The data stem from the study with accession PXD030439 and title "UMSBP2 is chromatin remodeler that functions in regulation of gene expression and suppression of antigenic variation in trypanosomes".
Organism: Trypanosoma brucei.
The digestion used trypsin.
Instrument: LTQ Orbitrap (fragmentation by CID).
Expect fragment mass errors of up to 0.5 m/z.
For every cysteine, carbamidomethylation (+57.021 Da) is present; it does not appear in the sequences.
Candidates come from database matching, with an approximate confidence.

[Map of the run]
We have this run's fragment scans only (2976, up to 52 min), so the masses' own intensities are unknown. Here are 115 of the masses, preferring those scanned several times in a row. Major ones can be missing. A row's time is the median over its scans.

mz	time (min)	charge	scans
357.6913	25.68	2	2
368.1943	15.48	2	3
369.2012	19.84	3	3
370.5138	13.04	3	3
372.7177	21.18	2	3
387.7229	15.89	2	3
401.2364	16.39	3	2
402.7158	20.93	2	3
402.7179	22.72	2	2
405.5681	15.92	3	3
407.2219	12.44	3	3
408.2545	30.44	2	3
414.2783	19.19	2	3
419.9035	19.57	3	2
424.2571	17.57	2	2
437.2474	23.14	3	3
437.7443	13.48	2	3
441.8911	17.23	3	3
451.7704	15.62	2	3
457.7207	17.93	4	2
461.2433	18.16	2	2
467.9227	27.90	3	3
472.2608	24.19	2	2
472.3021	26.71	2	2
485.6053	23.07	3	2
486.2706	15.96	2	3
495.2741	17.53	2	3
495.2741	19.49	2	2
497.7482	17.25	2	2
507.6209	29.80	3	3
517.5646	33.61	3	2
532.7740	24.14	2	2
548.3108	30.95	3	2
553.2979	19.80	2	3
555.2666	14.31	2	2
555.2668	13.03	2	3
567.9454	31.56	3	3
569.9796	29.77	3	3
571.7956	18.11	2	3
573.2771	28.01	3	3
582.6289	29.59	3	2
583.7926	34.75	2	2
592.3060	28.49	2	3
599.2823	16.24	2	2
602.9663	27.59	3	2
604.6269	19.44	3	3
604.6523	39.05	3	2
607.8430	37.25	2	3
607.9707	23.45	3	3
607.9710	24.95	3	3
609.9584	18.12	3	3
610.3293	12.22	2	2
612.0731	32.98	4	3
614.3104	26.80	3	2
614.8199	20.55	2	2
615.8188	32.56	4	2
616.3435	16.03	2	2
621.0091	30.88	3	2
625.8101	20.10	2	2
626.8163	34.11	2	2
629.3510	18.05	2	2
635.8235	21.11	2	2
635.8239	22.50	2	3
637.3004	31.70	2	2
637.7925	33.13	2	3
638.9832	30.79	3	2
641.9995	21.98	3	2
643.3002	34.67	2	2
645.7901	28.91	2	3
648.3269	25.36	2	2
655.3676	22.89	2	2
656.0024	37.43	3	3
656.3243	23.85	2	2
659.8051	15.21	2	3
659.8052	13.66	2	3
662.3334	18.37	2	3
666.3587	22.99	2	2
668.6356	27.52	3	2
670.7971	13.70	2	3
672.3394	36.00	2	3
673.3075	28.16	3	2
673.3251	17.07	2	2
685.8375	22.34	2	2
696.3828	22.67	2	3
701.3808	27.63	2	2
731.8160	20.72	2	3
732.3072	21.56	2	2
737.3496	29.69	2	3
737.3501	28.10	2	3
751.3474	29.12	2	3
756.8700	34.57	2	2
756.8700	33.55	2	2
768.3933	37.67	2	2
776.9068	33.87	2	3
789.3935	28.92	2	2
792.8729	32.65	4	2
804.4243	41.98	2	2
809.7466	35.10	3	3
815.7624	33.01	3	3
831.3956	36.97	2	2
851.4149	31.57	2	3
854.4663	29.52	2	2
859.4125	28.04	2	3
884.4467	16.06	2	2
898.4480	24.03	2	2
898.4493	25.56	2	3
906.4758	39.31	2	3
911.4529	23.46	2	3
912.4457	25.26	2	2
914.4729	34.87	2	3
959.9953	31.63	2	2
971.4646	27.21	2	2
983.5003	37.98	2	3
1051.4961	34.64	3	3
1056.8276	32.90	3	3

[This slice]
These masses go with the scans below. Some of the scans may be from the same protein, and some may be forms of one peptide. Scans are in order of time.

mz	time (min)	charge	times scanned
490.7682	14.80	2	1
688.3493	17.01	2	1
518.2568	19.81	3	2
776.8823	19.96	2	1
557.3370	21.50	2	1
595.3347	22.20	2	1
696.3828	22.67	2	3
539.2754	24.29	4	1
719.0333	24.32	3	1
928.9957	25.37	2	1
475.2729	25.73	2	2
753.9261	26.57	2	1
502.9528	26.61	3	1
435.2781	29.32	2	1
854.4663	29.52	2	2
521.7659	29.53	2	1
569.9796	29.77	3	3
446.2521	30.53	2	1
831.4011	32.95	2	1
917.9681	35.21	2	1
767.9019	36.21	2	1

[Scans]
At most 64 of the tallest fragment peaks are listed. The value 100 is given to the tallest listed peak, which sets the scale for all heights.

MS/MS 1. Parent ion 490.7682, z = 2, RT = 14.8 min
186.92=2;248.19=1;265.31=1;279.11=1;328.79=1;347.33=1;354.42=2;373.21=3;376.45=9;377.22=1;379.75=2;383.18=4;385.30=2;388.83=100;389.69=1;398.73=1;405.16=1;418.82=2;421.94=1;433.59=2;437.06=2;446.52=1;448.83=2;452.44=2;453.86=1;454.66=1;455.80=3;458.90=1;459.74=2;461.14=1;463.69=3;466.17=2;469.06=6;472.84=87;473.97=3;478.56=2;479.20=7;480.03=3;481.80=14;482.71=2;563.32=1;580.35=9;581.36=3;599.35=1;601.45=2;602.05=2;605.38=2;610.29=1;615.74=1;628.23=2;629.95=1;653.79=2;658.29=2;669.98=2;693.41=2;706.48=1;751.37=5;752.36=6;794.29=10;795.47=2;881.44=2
What it could be:
  VSTITGSSTK | good, 95%
Explained peaks: 373.21 a4, 383.18 b4-H2O, 388.83 y8-H2O++, 479.20 y5, 480.03 y5 iso1, 481.80 precursor-H2O++, 580.35 y6, 581.36 y6 iso1, 693.41 y7, 794.29 y8, 795.47 y8 iso1, 881.44 y9

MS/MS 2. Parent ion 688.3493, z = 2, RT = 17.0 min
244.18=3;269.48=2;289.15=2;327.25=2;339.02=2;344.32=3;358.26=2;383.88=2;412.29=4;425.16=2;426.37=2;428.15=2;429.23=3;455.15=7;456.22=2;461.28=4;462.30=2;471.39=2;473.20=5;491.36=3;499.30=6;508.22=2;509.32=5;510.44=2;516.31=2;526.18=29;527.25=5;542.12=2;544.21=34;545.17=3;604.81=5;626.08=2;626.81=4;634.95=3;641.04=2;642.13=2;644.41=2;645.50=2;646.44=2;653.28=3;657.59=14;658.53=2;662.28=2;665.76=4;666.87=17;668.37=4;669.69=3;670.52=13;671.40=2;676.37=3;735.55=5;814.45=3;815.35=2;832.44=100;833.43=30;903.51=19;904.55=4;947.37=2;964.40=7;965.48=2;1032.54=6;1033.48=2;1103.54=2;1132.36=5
What it could be:
  GSQAEAPPPEPAPK | firm, 99%
Explained peaks: 244.18 y2, 412.29 y4, 455.15 b5-H2O, 473.20 b5, 526.18 b6-H2O, 544.21 b6, 545.17 b6 iso1, 735.55 y7, 814.45 y8-H2O, 832.44 y8, 833.43 y8 iso1, 903.51 y9, 904.55 y9 iso1, 964.40 b10, 965.48 b10 iso1, 1032.54 y10

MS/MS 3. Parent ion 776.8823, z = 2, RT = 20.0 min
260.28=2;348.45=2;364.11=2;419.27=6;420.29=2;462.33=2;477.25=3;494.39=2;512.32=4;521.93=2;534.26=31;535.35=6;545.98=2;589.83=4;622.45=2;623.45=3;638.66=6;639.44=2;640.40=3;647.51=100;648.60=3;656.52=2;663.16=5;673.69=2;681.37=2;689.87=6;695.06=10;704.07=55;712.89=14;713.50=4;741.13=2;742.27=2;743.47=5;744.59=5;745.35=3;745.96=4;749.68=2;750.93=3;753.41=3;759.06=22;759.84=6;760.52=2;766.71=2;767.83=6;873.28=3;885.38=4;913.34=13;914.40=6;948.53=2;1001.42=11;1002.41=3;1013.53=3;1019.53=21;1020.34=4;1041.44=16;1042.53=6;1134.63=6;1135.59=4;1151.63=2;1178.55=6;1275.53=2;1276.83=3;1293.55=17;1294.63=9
What it could be:
  RFDDEHIQHDIK | firm, 99%
Explained peaks: 260.28 y2, 419.27 b3, 420.29 b3 iso1, 512.32 y4, 534.26 b4, 535.35 b4 iso1, 640.40 y5, 647.51 b10++, 663.16 b5, 695.06 b11-H2O++, 704.07 b11++, 753.41 y6, 767.83 precursor-H2O++, 885.38 a7, 913.34 b7, 914.40 b7 iso1, 1013.53 a8, 1019.53 y8, 1020.34 y8 iso1, 1041.44 b8, 1042.53 b8 iso1, 1134.63 y9, 1135.59 y9 iso1, 1178.55 b9, 1275.53 b10-H2O, 1293.55 b10, 1294.63 b10 iso1

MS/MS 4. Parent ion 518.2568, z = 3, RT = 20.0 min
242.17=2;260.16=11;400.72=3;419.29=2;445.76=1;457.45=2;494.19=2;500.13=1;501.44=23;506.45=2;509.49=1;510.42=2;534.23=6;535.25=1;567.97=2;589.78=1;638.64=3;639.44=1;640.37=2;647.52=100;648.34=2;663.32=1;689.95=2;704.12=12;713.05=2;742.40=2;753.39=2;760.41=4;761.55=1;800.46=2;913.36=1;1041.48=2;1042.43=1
Same neutral mass as scan 3, at another charge and at about the same time. The peaks in common include that scan's b3, b4, b5, b8, b10++, b11++, y2 and y6.
What it could be:
  RFDDEHIQHDIK | firm, 99%
Explained peaks: 260.16 y2, 400.72 b6++, 419.29 b3, 501.44 y8-H2O++, 510.42 y8++, 534.23 b4, 535.25 b4 iso1, 647.52 b10++, 663.32 b5, 704.12 b11++, 753.39 y6, 800.46 b6, 1041.48 b8, 1042.43 b8 iso1

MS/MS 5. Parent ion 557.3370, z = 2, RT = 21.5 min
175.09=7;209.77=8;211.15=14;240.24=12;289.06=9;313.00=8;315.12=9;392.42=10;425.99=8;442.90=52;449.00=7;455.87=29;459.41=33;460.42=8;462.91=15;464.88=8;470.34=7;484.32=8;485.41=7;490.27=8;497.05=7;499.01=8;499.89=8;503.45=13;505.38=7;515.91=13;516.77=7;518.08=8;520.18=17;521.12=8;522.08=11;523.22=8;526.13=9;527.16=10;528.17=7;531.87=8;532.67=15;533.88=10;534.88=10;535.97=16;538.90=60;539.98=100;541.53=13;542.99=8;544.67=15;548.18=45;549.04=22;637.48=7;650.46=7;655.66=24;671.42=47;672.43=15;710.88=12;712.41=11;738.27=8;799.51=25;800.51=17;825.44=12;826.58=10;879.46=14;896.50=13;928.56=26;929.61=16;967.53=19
What it could be:
  GQEKLVGLAAK | firm, 99%
Explained peaks: 289.06 y3, 315.12 b3, 459.41 y5, 460.42 y5 iso1, 464.88 y9++, 484.32 b10++, 548.18 precursor-H2O++, 637.48 b6-H2O, 671.42 y7, 672.43 y7 iso1, 712.41 b7, 799.51 y8, 825.44 b8, 879.46 b9-NH3, 896.50 b9, 928.56 y9, 929.61 y9 iso1, 967.53 b10

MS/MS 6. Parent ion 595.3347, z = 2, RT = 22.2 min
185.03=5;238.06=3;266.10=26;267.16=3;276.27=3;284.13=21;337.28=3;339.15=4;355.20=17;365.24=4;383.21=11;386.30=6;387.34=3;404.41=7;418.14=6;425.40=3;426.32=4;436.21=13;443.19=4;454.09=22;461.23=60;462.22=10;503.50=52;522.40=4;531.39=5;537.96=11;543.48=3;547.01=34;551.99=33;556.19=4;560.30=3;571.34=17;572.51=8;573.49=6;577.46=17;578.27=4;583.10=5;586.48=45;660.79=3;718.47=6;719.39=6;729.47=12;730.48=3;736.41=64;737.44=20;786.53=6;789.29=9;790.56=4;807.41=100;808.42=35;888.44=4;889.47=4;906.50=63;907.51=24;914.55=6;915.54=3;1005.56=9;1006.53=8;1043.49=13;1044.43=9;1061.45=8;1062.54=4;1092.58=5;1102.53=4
What it could be:
  PSVVAFKGQEK | firm, 99%
Explained peaks: 185.03 b2, 266.10 b3-H2O, 276.27 y2, 284.13 b3, 355.20 a4, 365.24 b4-H2O, 383.21 b4, 426.32 a5, 436.21 b5-H2O, 443.19 y4-H2O, 454.09 y8++ or b5, 461.23 y4, 462.22 y4 iso1, 503.50 y9++, 537.96 y10-H2O++, 547.01 y10++, 571.34 y5-H2O, 572.51 y5-H2O iso1, 586.48 precursor-H2O++, 718.47 y6-H2O, 729.47 b7, 730.48 b7 iso1, 736.41 y6, 737.44 y6 iso1, 786.53 b8, 807.41 y7, 808.42 y7 iso1, 888.44 y8-H2O, 906.50 y8, 907.51 y8 iso1, 914.55 b9, 915.54 b9 iso1, 1005.56 y9, 1043.49 b10, 1044.43 b10 iso1, 1092.58 y10

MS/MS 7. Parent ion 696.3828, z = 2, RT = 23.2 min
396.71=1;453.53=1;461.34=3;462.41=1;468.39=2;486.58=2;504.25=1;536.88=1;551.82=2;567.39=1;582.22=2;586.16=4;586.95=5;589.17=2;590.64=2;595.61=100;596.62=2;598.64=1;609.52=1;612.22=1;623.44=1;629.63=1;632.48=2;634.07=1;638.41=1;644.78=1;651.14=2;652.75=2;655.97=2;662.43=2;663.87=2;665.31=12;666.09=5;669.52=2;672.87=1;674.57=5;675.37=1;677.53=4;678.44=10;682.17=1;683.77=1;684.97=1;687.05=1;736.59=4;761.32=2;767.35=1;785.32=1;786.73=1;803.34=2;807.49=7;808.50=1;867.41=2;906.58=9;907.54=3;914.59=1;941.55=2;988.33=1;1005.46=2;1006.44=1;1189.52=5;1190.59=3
Against scan 6, the neutral mass is about 202.10 Da heavier. The peaks in common include scan 6's y4, y6, y7, y8 and y9.
What it could be:
  TTPSVVAFKGQEK | firm, 99%
Explained peaks: 461.34 y4, 462.41 y4 iso1, 589.17 y5, 595.61 y11++, 736.59 y6, 807.49 y7, 808.50 y7 iso1, 906.58 y8, 907.54 y8 iso1, 1005.46 y9, 1006.44 y9 iso1, 1189.52 y11, 1190.59 y11 iso1

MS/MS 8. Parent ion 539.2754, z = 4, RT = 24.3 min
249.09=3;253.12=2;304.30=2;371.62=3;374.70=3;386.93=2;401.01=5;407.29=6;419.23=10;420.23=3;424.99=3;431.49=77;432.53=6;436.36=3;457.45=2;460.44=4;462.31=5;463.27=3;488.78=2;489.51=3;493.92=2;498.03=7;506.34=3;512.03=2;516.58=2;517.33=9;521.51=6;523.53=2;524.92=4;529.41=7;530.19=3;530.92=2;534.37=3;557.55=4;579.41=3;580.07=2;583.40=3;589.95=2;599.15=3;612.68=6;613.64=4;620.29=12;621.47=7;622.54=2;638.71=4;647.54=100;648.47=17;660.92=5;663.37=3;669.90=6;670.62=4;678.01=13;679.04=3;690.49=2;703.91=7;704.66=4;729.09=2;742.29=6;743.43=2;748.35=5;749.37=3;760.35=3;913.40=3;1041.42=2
Against scan 3, this peptide measures about 601.32 Da heavier. Shared peaks include scan 3's b3, b4, b5, b7, b8, b10++ and b11++.
What it could be:
  RFDDEHIQHDIKNVPYK | firm, 99%
Explained peaks: 407.29 y3, 419.23 b3, 420.23 b3 iso1, 431.49 y7++, 488.78 y8++, 506.34 y4, 517.33 b4-NH3, 534.37 b4, 557.55 y9++, 620.29 y5, 647.54 b10++, 663.37 b5, 678.01 y11++, 703.91 b11++, 748.35 y6, 749.37 y6 iso1, 913.40 b7, 1041.42 b8

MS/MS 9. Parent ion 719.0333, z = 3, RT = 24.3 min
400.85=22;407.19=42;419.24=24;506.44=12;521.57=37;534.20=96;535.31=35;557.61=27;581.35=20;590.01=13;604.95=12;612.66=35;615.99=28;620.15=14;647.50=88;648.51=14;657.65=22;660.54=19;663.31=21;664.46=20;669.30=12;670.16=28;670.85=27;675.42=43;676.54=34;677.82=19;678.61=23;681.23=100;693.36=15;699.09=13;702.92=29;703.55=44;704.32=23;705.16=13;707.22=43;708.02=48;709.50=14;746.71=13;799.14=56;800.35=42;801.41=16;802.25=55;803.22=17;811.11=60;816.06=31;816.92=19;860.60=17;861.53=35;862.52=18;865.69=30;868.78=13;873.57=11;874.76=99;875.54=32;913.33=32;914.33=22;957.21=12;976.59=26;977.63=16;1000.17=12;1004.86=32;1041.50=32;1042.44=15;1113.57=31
What it could be:
  RFDDEHIQHDIKNVPYK selected as M+1 | firm, 99%
Explained peaks: 400.85 b6++, 407.19 y3, 419.24 b3, 521.57 b8++, 534.20 b4, 535.31 b4 iso1, 557.61 y9++, 590.01 b9++, 647.50 b10++, 663.31 b5, 677.82 y11++, 746.71 y12++, 811.11 y13++, 861.53 y7, 862.52 y7 iso1, 874.76 b14++, 913.33 b7, 914.33 b7 iso1, 976.59 y8, 977.63 y8 iso1, 1004.86 b16++, 1041.50 b8, 1042.44 b8 iso1, 1113.57 y9

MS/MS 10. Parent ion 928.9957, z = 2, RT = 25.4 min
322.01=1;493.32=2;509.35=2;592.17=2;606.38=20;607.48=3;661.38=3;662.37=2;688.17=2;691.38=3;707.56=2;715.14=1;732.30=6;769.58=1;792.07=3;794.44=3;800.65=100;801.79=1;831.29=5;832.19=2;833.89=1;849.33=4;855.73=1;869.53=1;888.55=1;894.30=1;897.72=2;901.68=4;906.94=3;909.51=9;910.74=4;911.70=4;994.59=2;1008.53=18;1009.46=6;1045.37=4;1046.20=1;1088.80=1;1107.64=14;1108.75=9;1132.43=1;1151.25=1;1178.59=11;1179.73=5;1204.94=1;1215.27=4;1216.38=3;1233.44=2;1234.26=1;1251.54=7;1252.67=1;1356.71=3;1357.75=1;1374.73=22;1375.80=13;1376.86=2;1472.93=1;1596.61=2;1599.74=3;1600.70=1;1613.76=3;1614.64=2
What it could be:
  EQPQPVAVVDSTPPPAPK | firm, 99%
Explained peaks: 509.35 y5, 606.38 y6, 607.48 y6 iso1, 661.38 b6-H2O, 707.56 y7, 732.30 b7-H2O, 794.44 y8, 800.65 y16++, 831.29 b8-H2O, 832.19 b8-H2O iso1, 849.33 b8, 909.51 y9, 1008.53 y10, 1009.46 y10 iso1, 1045.37 b10-H2O, 1046.20 b10-H2O iso1, 1107.64 y11, 1108.75 y11 iso1, 1178.59 y12, 1179.73 y12 iso1, 1233.44 b12-H2O, 1234.26 b12-H2O iso1, 1251.54 b12, 1252.67 b12 iso1, 1356.71 y14-H2O, 1374.73 y14, 1375.80 y14 iso1, 1599.74 y16, 1600.70 y16 iso1, 1613.76 b16, 1614.64 b16 iso1

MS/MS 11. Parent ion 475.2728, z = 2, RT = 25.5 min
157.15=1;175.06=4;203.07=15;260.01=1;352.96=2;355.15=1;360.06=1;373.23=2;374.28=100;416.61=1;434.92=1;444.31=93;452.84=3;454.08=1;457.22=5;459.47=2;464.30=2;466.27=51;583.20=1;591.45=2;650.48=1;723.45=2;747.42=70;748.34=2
Compared with scan 7, the neutral mass is about 442.22 Da lighter. Moved by the same mass, divided by the ion's charge: scan 7's y8 to 464.30 (y4 here), y11 to 747.42 (y7 here), y11++ to 374.28 (y7++ here).
What it could be:
  TTPSVVAFK | good, 90%
Explained peaks: 175.06 a2, 203.07 b2, 374.28 y7++, 464.30 y4, 466.27 precursor-H2O++, 747.42 y7, 748.34 y7 iso1

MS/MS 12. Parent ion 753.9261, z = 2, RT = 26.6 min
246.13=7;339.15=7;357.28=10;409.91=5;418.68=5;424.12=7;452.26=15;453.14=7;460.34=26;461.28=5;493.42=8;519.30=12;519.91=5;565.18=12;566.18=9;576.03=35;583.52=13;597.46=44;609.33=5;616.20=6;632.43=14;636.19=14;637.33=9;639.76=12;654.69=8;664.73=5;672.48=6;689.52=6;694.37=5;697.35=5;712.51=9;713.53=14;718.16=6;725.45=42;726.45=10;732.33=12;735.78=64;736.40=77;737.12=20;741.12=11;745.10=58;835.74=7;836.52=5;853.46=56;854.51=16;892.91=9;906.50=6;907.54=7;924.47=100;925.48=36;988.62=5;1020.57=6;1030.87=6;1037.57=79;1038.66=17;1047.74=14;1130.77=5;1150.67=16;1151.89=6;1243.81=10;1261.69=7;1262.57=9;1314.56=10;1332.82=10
What it could be:
  ENILLAQQHTIAR | firm, 99%
Explained peaks: 246.13 y2, 339.15 b3-H2O, 357.28 b3, 452.26 b4-H2O, 460.34 y4, 461.28 y4 iso1, 519.30 y9++, 565.18 b5-H2O, 576.03 y10++, 583.52 b5, 597.46 y5, 632.43 y11++, 689.52 y12++, 725.45 y6, 726.45 y6 iso1, 745.10 precursor-H2O++, 853.46 y7, 854.51 y7 iso1, 906.50 y8-H2O, 907.54 y8-NH3, 924.47 y8, 925.48 y8 iso1, 1020.57 y9-NH3, 1037.57 y9, 1038.66 y9 iso1, 1047.74 b9, 1130.77 b10-H2O, 1150.67 y10, 1243.81 b11-H2O, 1261.69 b11, 1332.82 b12

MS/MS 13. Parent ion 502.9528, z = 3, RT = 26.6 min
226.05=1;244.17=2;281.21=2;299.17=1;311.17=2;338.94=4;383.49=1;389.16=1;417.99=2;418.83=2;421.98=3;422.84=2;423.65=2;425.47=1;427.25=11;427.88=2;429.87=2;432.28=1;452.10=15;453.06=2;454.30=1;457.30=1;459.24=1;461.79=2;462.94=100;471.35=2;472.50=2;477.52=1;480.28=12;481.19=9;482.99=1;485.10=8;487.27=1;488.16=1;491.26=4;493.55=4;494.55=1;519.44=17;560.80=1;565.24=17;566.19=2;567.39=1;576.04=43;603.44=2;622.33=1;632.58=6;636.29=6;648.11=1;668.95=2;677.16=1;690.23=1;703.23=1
The same neutral mass as scan 12, at another charge and at about the same time. Recurring here: that scan's y9++, y10++ and y11++.
What it could be:
  ENILLAQQHTIAR | firm, 99%
Explained peaks: 421.98 y11+++, 427.25 y7++, 452.10 b4-H2O, 453.06 b4-H2O iso1, 462.94 y8++, 519.44 y9++, 565.24 b5-H2O, 566.19 b5-H2O iso1, 576.04 y10++, 632.58 y11++, 636.29 b6-H2O

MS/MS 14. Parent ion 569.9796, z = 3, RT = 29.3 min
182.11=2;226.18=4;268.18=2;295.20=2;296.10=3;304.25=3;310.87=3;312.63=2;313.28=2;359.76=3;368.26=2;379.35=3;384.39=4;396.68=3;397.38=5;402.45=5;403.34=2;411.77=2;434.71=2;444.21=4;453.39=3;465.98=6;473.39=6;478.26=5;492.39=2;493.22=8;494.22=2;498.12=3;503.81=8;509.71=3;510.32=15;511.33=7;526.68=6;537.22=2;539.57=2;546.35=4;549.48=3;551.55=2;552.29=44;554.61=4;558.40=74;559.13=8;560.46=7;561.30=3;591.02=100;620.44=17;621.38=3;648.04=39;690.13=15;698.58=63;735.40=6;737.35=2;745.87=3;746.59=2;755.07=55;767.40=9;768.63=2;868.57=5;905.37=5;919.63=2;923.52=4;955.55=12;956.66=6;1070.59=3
What it could be:
  QAITNPQSTFFAVKR | firm, 99%
Explained peaks: 182.11 b2-H2O, 295.20 b3-H2O, 313.28 b3, 402.45 y3, 434.71 y7++, 473.39 y4, 478.26 y8++, 510.32 b5-H2O, 591.02 y10++, 620.44 y5, 621.38 y5 iso1, 648.04 y11++, 690.13 y12-NH3++, 698.58 y12++, 735.40 b7-H2O, 755.07 y13++, 767.40 b14++ or y6, 868.57 y7, 923.52 b9-H2O, 955.55 y8, 956.66 y8 iso1, 1070.59 b10-H2O

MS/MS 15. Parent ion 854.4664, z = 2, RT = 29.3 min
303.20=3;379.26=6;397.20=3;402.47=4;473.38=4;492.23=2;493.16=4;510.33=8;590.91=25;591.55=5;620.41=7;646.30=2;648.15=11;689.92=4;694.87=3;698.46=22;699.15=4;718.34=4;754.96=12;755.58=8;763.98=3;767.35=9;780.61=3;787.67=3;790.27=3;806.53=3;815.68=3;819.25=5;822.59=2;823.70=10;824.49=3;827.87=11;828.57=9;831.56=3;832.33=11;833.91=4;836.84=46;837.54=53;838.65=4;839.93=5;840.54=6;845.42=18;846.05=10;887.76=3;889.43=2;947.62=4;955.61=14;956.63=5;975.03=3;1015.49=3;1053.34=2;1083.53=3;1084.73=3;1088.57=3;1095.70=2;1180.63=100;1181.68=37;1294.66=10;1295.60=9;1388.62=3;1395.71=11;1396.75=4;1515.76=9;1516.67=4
The same neutral mass as scan 14, in a different charge state and at about the same time. Recurring here: that scan's y4, y5, y8, y10++, y11++, y12++ and y13++.
What it could be:
  QAITNPQSTFFAVKR | firm, 99%
Explained peaks: 303.20 y2, 397.20 b4-NH3, 473.38 y4, 510.33 b5-H2O, 590.91 y10++, 620.41 y5, 648.15 y11++, 698.46 y12++, 754.96 y13++, 767.35 y6, 840.54 b8, 845.42 precursor-H2O++, 955.61 y8, 956.63 y8 iso1, 1083.53 y9, 1088.57 b10, 1180.63 y10, 1181.68 y10 iso1, 1294.66 y11, 1295.60 y11 iso1, 1388.62 b13-NH3, 1395.71 y12, 1396.75 y12 iso1, 1515.76 b14-H2O

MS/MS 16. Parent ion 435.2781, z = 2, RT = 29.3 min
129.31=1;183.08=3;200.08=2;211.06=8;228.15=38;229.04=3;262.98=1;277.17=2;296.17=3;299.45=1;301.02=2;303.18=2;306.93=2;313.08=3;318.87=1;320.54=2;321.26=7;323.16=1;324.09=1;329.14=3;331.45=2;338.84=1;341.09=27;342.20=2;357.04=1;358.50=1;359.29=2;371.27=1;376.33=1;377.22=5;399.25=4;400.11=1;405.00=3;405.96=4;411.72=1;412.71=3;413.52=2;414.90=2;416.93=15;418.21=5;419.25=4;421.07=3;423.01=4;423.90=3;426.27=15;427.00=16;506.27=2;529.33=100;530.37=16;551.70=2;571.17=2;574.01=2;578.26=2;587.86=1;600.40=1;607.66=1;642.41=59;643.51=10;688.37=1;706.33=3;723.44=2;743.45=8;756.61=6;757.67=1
What it could be:
  LNIPTLAK | firm, 99%
Explained peaks: 211.06 b2-NH3, 228.15 b2, 341.09 b3, 426.27 precursor-H2O++, 529.33 y5, 530.37 y5 iso1, 642.41 y6, 643.51 y6 iso1, 706.33 b7-NH3, 723.44 b7, 756.61 y7, 757.67 y7 iso1

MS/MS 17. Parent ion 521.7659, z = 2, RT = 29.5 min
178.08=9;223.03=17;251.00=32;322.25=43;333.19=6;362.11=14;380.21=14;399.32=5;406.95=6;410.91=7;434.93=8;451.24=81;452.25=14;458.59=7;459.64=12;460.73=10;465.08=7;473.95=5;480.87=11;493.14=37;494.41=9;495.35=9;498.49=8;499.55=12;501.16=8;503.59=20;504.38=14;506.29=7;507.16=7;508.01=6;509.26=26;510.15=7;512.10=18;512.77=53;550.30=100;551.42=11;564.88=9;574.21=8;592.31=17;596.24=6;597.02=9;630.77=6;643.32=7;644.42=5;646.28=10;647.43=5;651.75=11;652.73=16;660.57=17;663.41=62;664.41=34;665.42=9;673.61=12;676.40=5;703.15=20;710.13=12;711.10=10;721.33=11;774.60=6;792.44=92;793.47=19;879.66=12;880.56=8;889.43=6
What it could be:
  YSELVEFR | firm, 99%
Explained peaks: 223.03 a2, 251.00 b2, 322.25 y2, 362.11 b3-H2O, 380.21 b3, 451.24 y3, 452.25 y3 iso1, 493.14 b4, 512.77 precursor-H2O++, 550.30 y4, 551.42 y4 iso1, 574.21 b5-H2O, 592.31 b5, 663.41 y5, 664.41 y5 iso1, 721.33 b6, 792.44 y6, 793.47 y6 iso1

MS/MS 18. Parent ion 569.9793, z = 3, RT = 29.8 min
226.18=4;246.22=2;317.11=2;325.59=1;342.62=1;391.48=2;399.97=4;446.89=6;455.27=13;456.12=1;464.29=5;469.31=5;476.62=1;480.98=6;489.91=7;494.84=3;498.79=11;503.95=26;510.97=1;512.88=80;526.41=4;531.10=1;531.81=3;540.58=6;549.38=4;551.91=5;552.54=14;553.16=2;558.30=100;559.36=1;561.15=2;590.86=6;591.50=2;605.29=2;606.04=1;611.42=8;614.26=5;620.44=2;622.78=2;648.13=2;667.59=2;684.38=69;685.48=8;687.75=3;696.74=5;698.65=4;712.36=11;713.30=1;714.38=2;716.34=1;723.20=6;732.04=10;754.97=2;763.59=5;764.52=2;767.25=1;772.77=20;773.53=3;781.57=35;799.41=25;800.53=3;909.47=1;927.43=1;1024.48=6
What it could be:
  RQAITNPQSTFFAVK | firm, 99%
Explained peaks: 317.11 y3, 455.27 b8++ or y8-H2O++, 469.31 b4, 498.79 b9++, 503.95 y9-H2O++, 512.88 y9++, 549.38 b10++, 611.42 y5, 620.44 y11++, 684.38 b6, 685.48 b6 iso1, 712.36 y6, 713.30 y6 iso1, 732.04 b13++, 772.77 b14-H2O++ or b14-NH3++, 781.57 b14++, 799.41 y7, 800.53 y7 iso1, 1024.48 y9

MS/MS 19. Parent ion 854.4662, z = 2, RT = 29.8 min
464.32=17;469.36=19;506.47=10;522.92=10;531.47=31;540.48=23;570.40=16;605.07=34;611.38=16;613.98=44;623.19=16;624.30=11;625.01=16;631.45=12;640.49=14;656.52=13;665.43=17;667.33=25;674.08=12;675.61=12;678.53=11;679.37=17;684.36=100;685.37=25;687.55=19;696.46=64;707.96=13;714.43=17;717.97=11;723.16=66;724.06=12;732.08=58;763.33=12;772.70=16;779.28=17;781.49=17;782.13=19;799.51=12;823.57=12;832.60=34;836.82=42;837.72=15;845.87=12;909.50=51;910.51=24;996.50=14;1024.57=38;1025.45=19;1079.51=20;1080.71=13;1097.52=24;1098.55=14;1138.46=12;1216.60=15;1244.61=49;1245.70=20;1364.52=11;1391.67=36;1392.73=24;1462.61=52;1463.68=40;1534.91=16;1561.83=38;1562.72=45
The same neutral mass as scan 18, in a different charge state and at about the same time. The peaks in common include scan 18's b4, b6, b13++, y5, y7 and y9.
What it could be:
  RQAITNPQSTFFAVK | firm, 99%
Explained peaks: 464.32 y4, 469.36 b4, 570.40 b5, 611.38 y5, 667.33 b6-NH3, 684.36 b6, 685.37 b6 iso1, 696.46 b12++, 732.08 b13++, 763.33 b7-H2O, 781.49 b7 or b14++, 799.51 y7, 909.50 b8, 910.51 b8 iso1, 996.50 b9, 1024.57 y9, 1025.45 y9 iso1, 1079.51 b10-H2O, 1097.52 b10, 1098.55 b10 iso1, 1138.46 y10, 1216.60 a11, 1244.61 b11, 1245.70 b11 iso1, 1391.67 b12, 1392.73 b12 iso1, 1462.61 b13, 1463.68 b13 iso1, 1561.83 b14, 1562.72 b14 iso1

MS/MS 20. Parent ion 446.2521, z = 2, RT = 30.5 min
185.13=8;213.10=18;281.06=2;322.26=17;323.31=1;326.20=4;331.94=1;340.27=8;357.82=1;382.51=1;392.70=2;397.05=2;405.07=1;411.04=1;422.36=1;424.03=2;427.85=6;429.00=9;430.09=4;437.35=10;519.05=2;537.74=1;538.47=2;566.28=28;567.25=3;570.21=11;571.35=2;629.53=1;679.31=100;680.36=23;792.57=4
What it could be:
  VLLEDFR | firm, 99%
Explained peaks: 185.13 a2, 213.10 b2, 322.26 y2, 326.20 b3, 340.27 y5++, 566.28 y4, 567.25 y4 iso1, 570.21 b5, 571.35 b5 iso1, 679.31 y5, 680.36 y5 iso1, 792.57 y6

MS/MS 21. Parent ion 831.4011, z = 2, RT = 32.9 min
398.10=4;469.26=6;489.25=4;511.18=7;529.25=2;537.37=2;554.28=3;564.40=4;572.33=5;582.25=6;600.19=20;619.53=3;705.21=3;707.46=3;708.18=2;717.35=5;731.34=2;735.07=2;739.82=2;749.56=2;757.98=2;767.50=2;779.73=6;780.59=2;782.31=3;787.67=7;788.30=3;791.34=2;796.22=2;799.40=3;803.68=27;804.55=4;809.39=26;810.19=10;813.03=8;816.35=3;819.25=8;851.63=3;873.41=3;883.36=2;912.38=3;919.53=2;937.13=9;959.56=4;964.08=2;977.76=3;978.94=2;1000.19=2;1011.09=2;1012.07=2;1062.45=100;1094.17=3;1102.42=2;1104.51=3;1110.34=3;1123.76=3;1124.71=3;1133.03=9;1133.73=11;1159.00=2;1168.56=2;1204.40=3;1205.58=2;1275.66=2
What it could be:
  DALSAAAPPYFTYM(+15.99)K | firm, 99%
Explained peaks: 511.18 b6-H2O, 529.25 b6, 582.25 b7-H2O, 600.19 b7, 705.21 y5, 1062.45 y8, 1104.51 b11, 1133.73 y9, 1204.40 y10, 1275.66 y11

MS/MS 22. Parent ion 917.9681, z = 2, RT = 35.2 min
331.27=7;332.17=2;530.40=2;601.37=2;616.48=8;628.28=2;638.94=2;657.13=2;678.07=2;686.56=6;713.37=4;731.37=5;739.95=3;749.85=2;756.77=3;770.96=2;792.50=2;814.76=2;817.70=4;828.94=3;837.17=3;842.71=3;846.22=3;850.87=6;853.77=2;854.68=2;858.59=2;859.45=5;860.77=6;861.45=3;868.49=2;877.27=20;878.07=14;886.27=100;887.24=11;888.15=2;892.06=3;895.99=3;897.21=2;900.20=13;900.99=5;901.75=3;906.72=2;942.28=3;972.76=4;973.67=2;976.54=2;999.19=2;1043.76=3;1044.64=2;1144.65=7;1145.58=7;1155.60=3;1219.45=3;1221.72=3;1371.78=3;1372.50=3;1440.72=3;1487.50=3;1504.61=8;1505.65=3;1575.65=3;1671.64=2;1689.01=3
What it could be:
  NSM(+15.99)DNITALKDVADALK | firm, 99%
Explained peaks: 616.48 y6, 713.37 y7-H2O, 731.37 y7, 817.70 y15++, 846.22 b8-NH3, 859.45 y8, 972.76 y9, 973.67 y9 iso1, 976.54 b9, 1043.76 y10, 1044.64 y10 iso1, 1144.65 y11, 1145.58 y11 iso1, 1219.45 b11, 1504.61 b14, 1505.65 b14 iso1, 1575.65 b15, 1689.01 b16

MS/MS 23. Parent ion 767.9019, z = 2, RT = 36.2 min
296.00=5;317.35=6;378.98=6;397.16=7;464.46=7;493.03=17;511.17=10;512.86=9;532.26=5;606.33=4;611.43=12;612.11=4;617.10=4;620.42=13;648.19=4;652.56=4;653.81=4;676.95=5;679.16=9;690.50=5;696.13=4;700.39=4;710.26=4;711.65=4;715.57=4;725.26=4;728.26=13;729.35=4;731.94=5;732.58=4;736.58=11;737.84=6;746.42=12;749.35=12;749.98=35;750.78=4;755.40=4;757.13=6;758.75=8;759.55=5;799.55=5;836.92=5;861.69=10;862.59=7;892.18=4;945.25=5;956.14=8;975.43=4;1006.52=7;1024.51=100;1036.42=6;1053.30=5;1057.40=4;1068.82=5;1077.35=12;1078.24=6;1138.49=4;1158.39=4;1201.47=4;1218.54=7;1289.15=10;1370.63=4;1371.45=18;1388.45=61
Relative to scan 18, this peptide measures about 173.13 Da lighter. The peaks in common include scan 18's y3, y5, y7, y9, y9++ and y11++. Shifted by that mass: that scan's b4 to 296.00 (b3 here), b6 to 511.17 (b5 here).
What it could be:
  (-17.03)-QAITNPQSTFFAVK | firm, 99%
Explained peaks: 296.00 b3, 317.35 y3, 397.16 b4, 493.03 b5-H2O, 511.17 b5, 512.86 y9++, 611.43 y5, 620.42 y11++, 676.95 y12++, 736.58 b7, 799.55 y7, 1006.52 y9-H2O, 1024.51 y9, 1138.49 y10, 1201.47 b11-NH3, 1218.54 b11, 1370.63 b13-H2O, 1371.45 b13-NH3, 1388.45 b13

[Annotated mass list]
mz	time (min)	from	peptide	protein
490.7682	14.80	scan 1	VSTITGSSTK	Tb07.26A24.860
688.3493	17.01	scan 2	GSQAEAPPPEPAPK	Tb07.26A24.860
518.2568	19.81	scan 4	RFDDEHIQHDIK	Tb06.4F7.750
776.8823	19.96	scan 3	RFDDEHIQHDIK	Tb06.4F7.750
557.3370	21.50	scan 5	GQEKLVGLAAK	Tb06.4F7.750
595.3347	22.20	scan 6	PSVVAFKGQEK	Tb06.4F7.750
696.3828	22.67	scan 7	TTPSVVAFKGQEK	Tb06.4F7.750
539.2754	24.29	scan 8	RFDDEHIQHDIKNVPYK	Tb06.4F7.750
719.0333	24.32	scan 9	RFDDEHIQHDIKNVPYK selected as M+1	Tb06.4F7.750
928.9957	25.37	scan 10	EQPQPVAVVDSTPPPAPK	Tb07.26A24.860
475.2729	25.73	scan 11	TTPSVVAFK	Tb06.4F7.750
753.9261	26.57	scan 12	ENILLAQQHTIAR	Tb07.26A24.860
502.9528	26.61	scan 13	ENILLAQQHTIAR	Tb07.26A24.860
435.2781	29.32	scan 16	LNIPTLAK	Tb07.26A24.860
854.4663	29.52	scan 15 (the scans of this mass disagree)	QAITNPQSTFFAVKR	Tb06.4F7.750
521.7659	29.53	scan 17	YSELVEFR	Tb07.26A24.860
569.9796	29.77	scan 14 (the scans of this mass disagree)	QAITNPQSTFFAVKR	Tb06.4F7.750
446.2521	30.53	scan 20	VLLEDFR	Tb07.26A24.860
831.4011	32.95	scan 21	DALSAAAPPYFTYM(+15.99)K	Tb07.26A24.860
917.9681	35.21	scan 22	NSM(+15.99)DNITALKDVADALK	Tb07.26A24.860
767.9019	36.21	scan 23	(-17.03)-QAITNPQSTFFAVK	Tb06.4F7.750

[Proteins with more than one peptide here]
- Scans 1, 2, 10, 12, 13, 16, 17, 20, 21 and 22: 9 peptides of PX domain-containing protein (Tb07.26A24.860, Q57X66). These scans cover residues 47-72, 140-147, 178-190, 228-234, 256-265, 283-296 and 344-375 of its 528 residues.
- Scans 3, 4, 5, 6, 7, 8, 9, 11, 14, 15, 18, 19 and 23: 9 peptides of Heat shock 70 kDa protein, mitochondrial, putative (Tb06.4F7.750, Q585X3). These scans cover residues 60-95 and 100-116 of its 657 residues.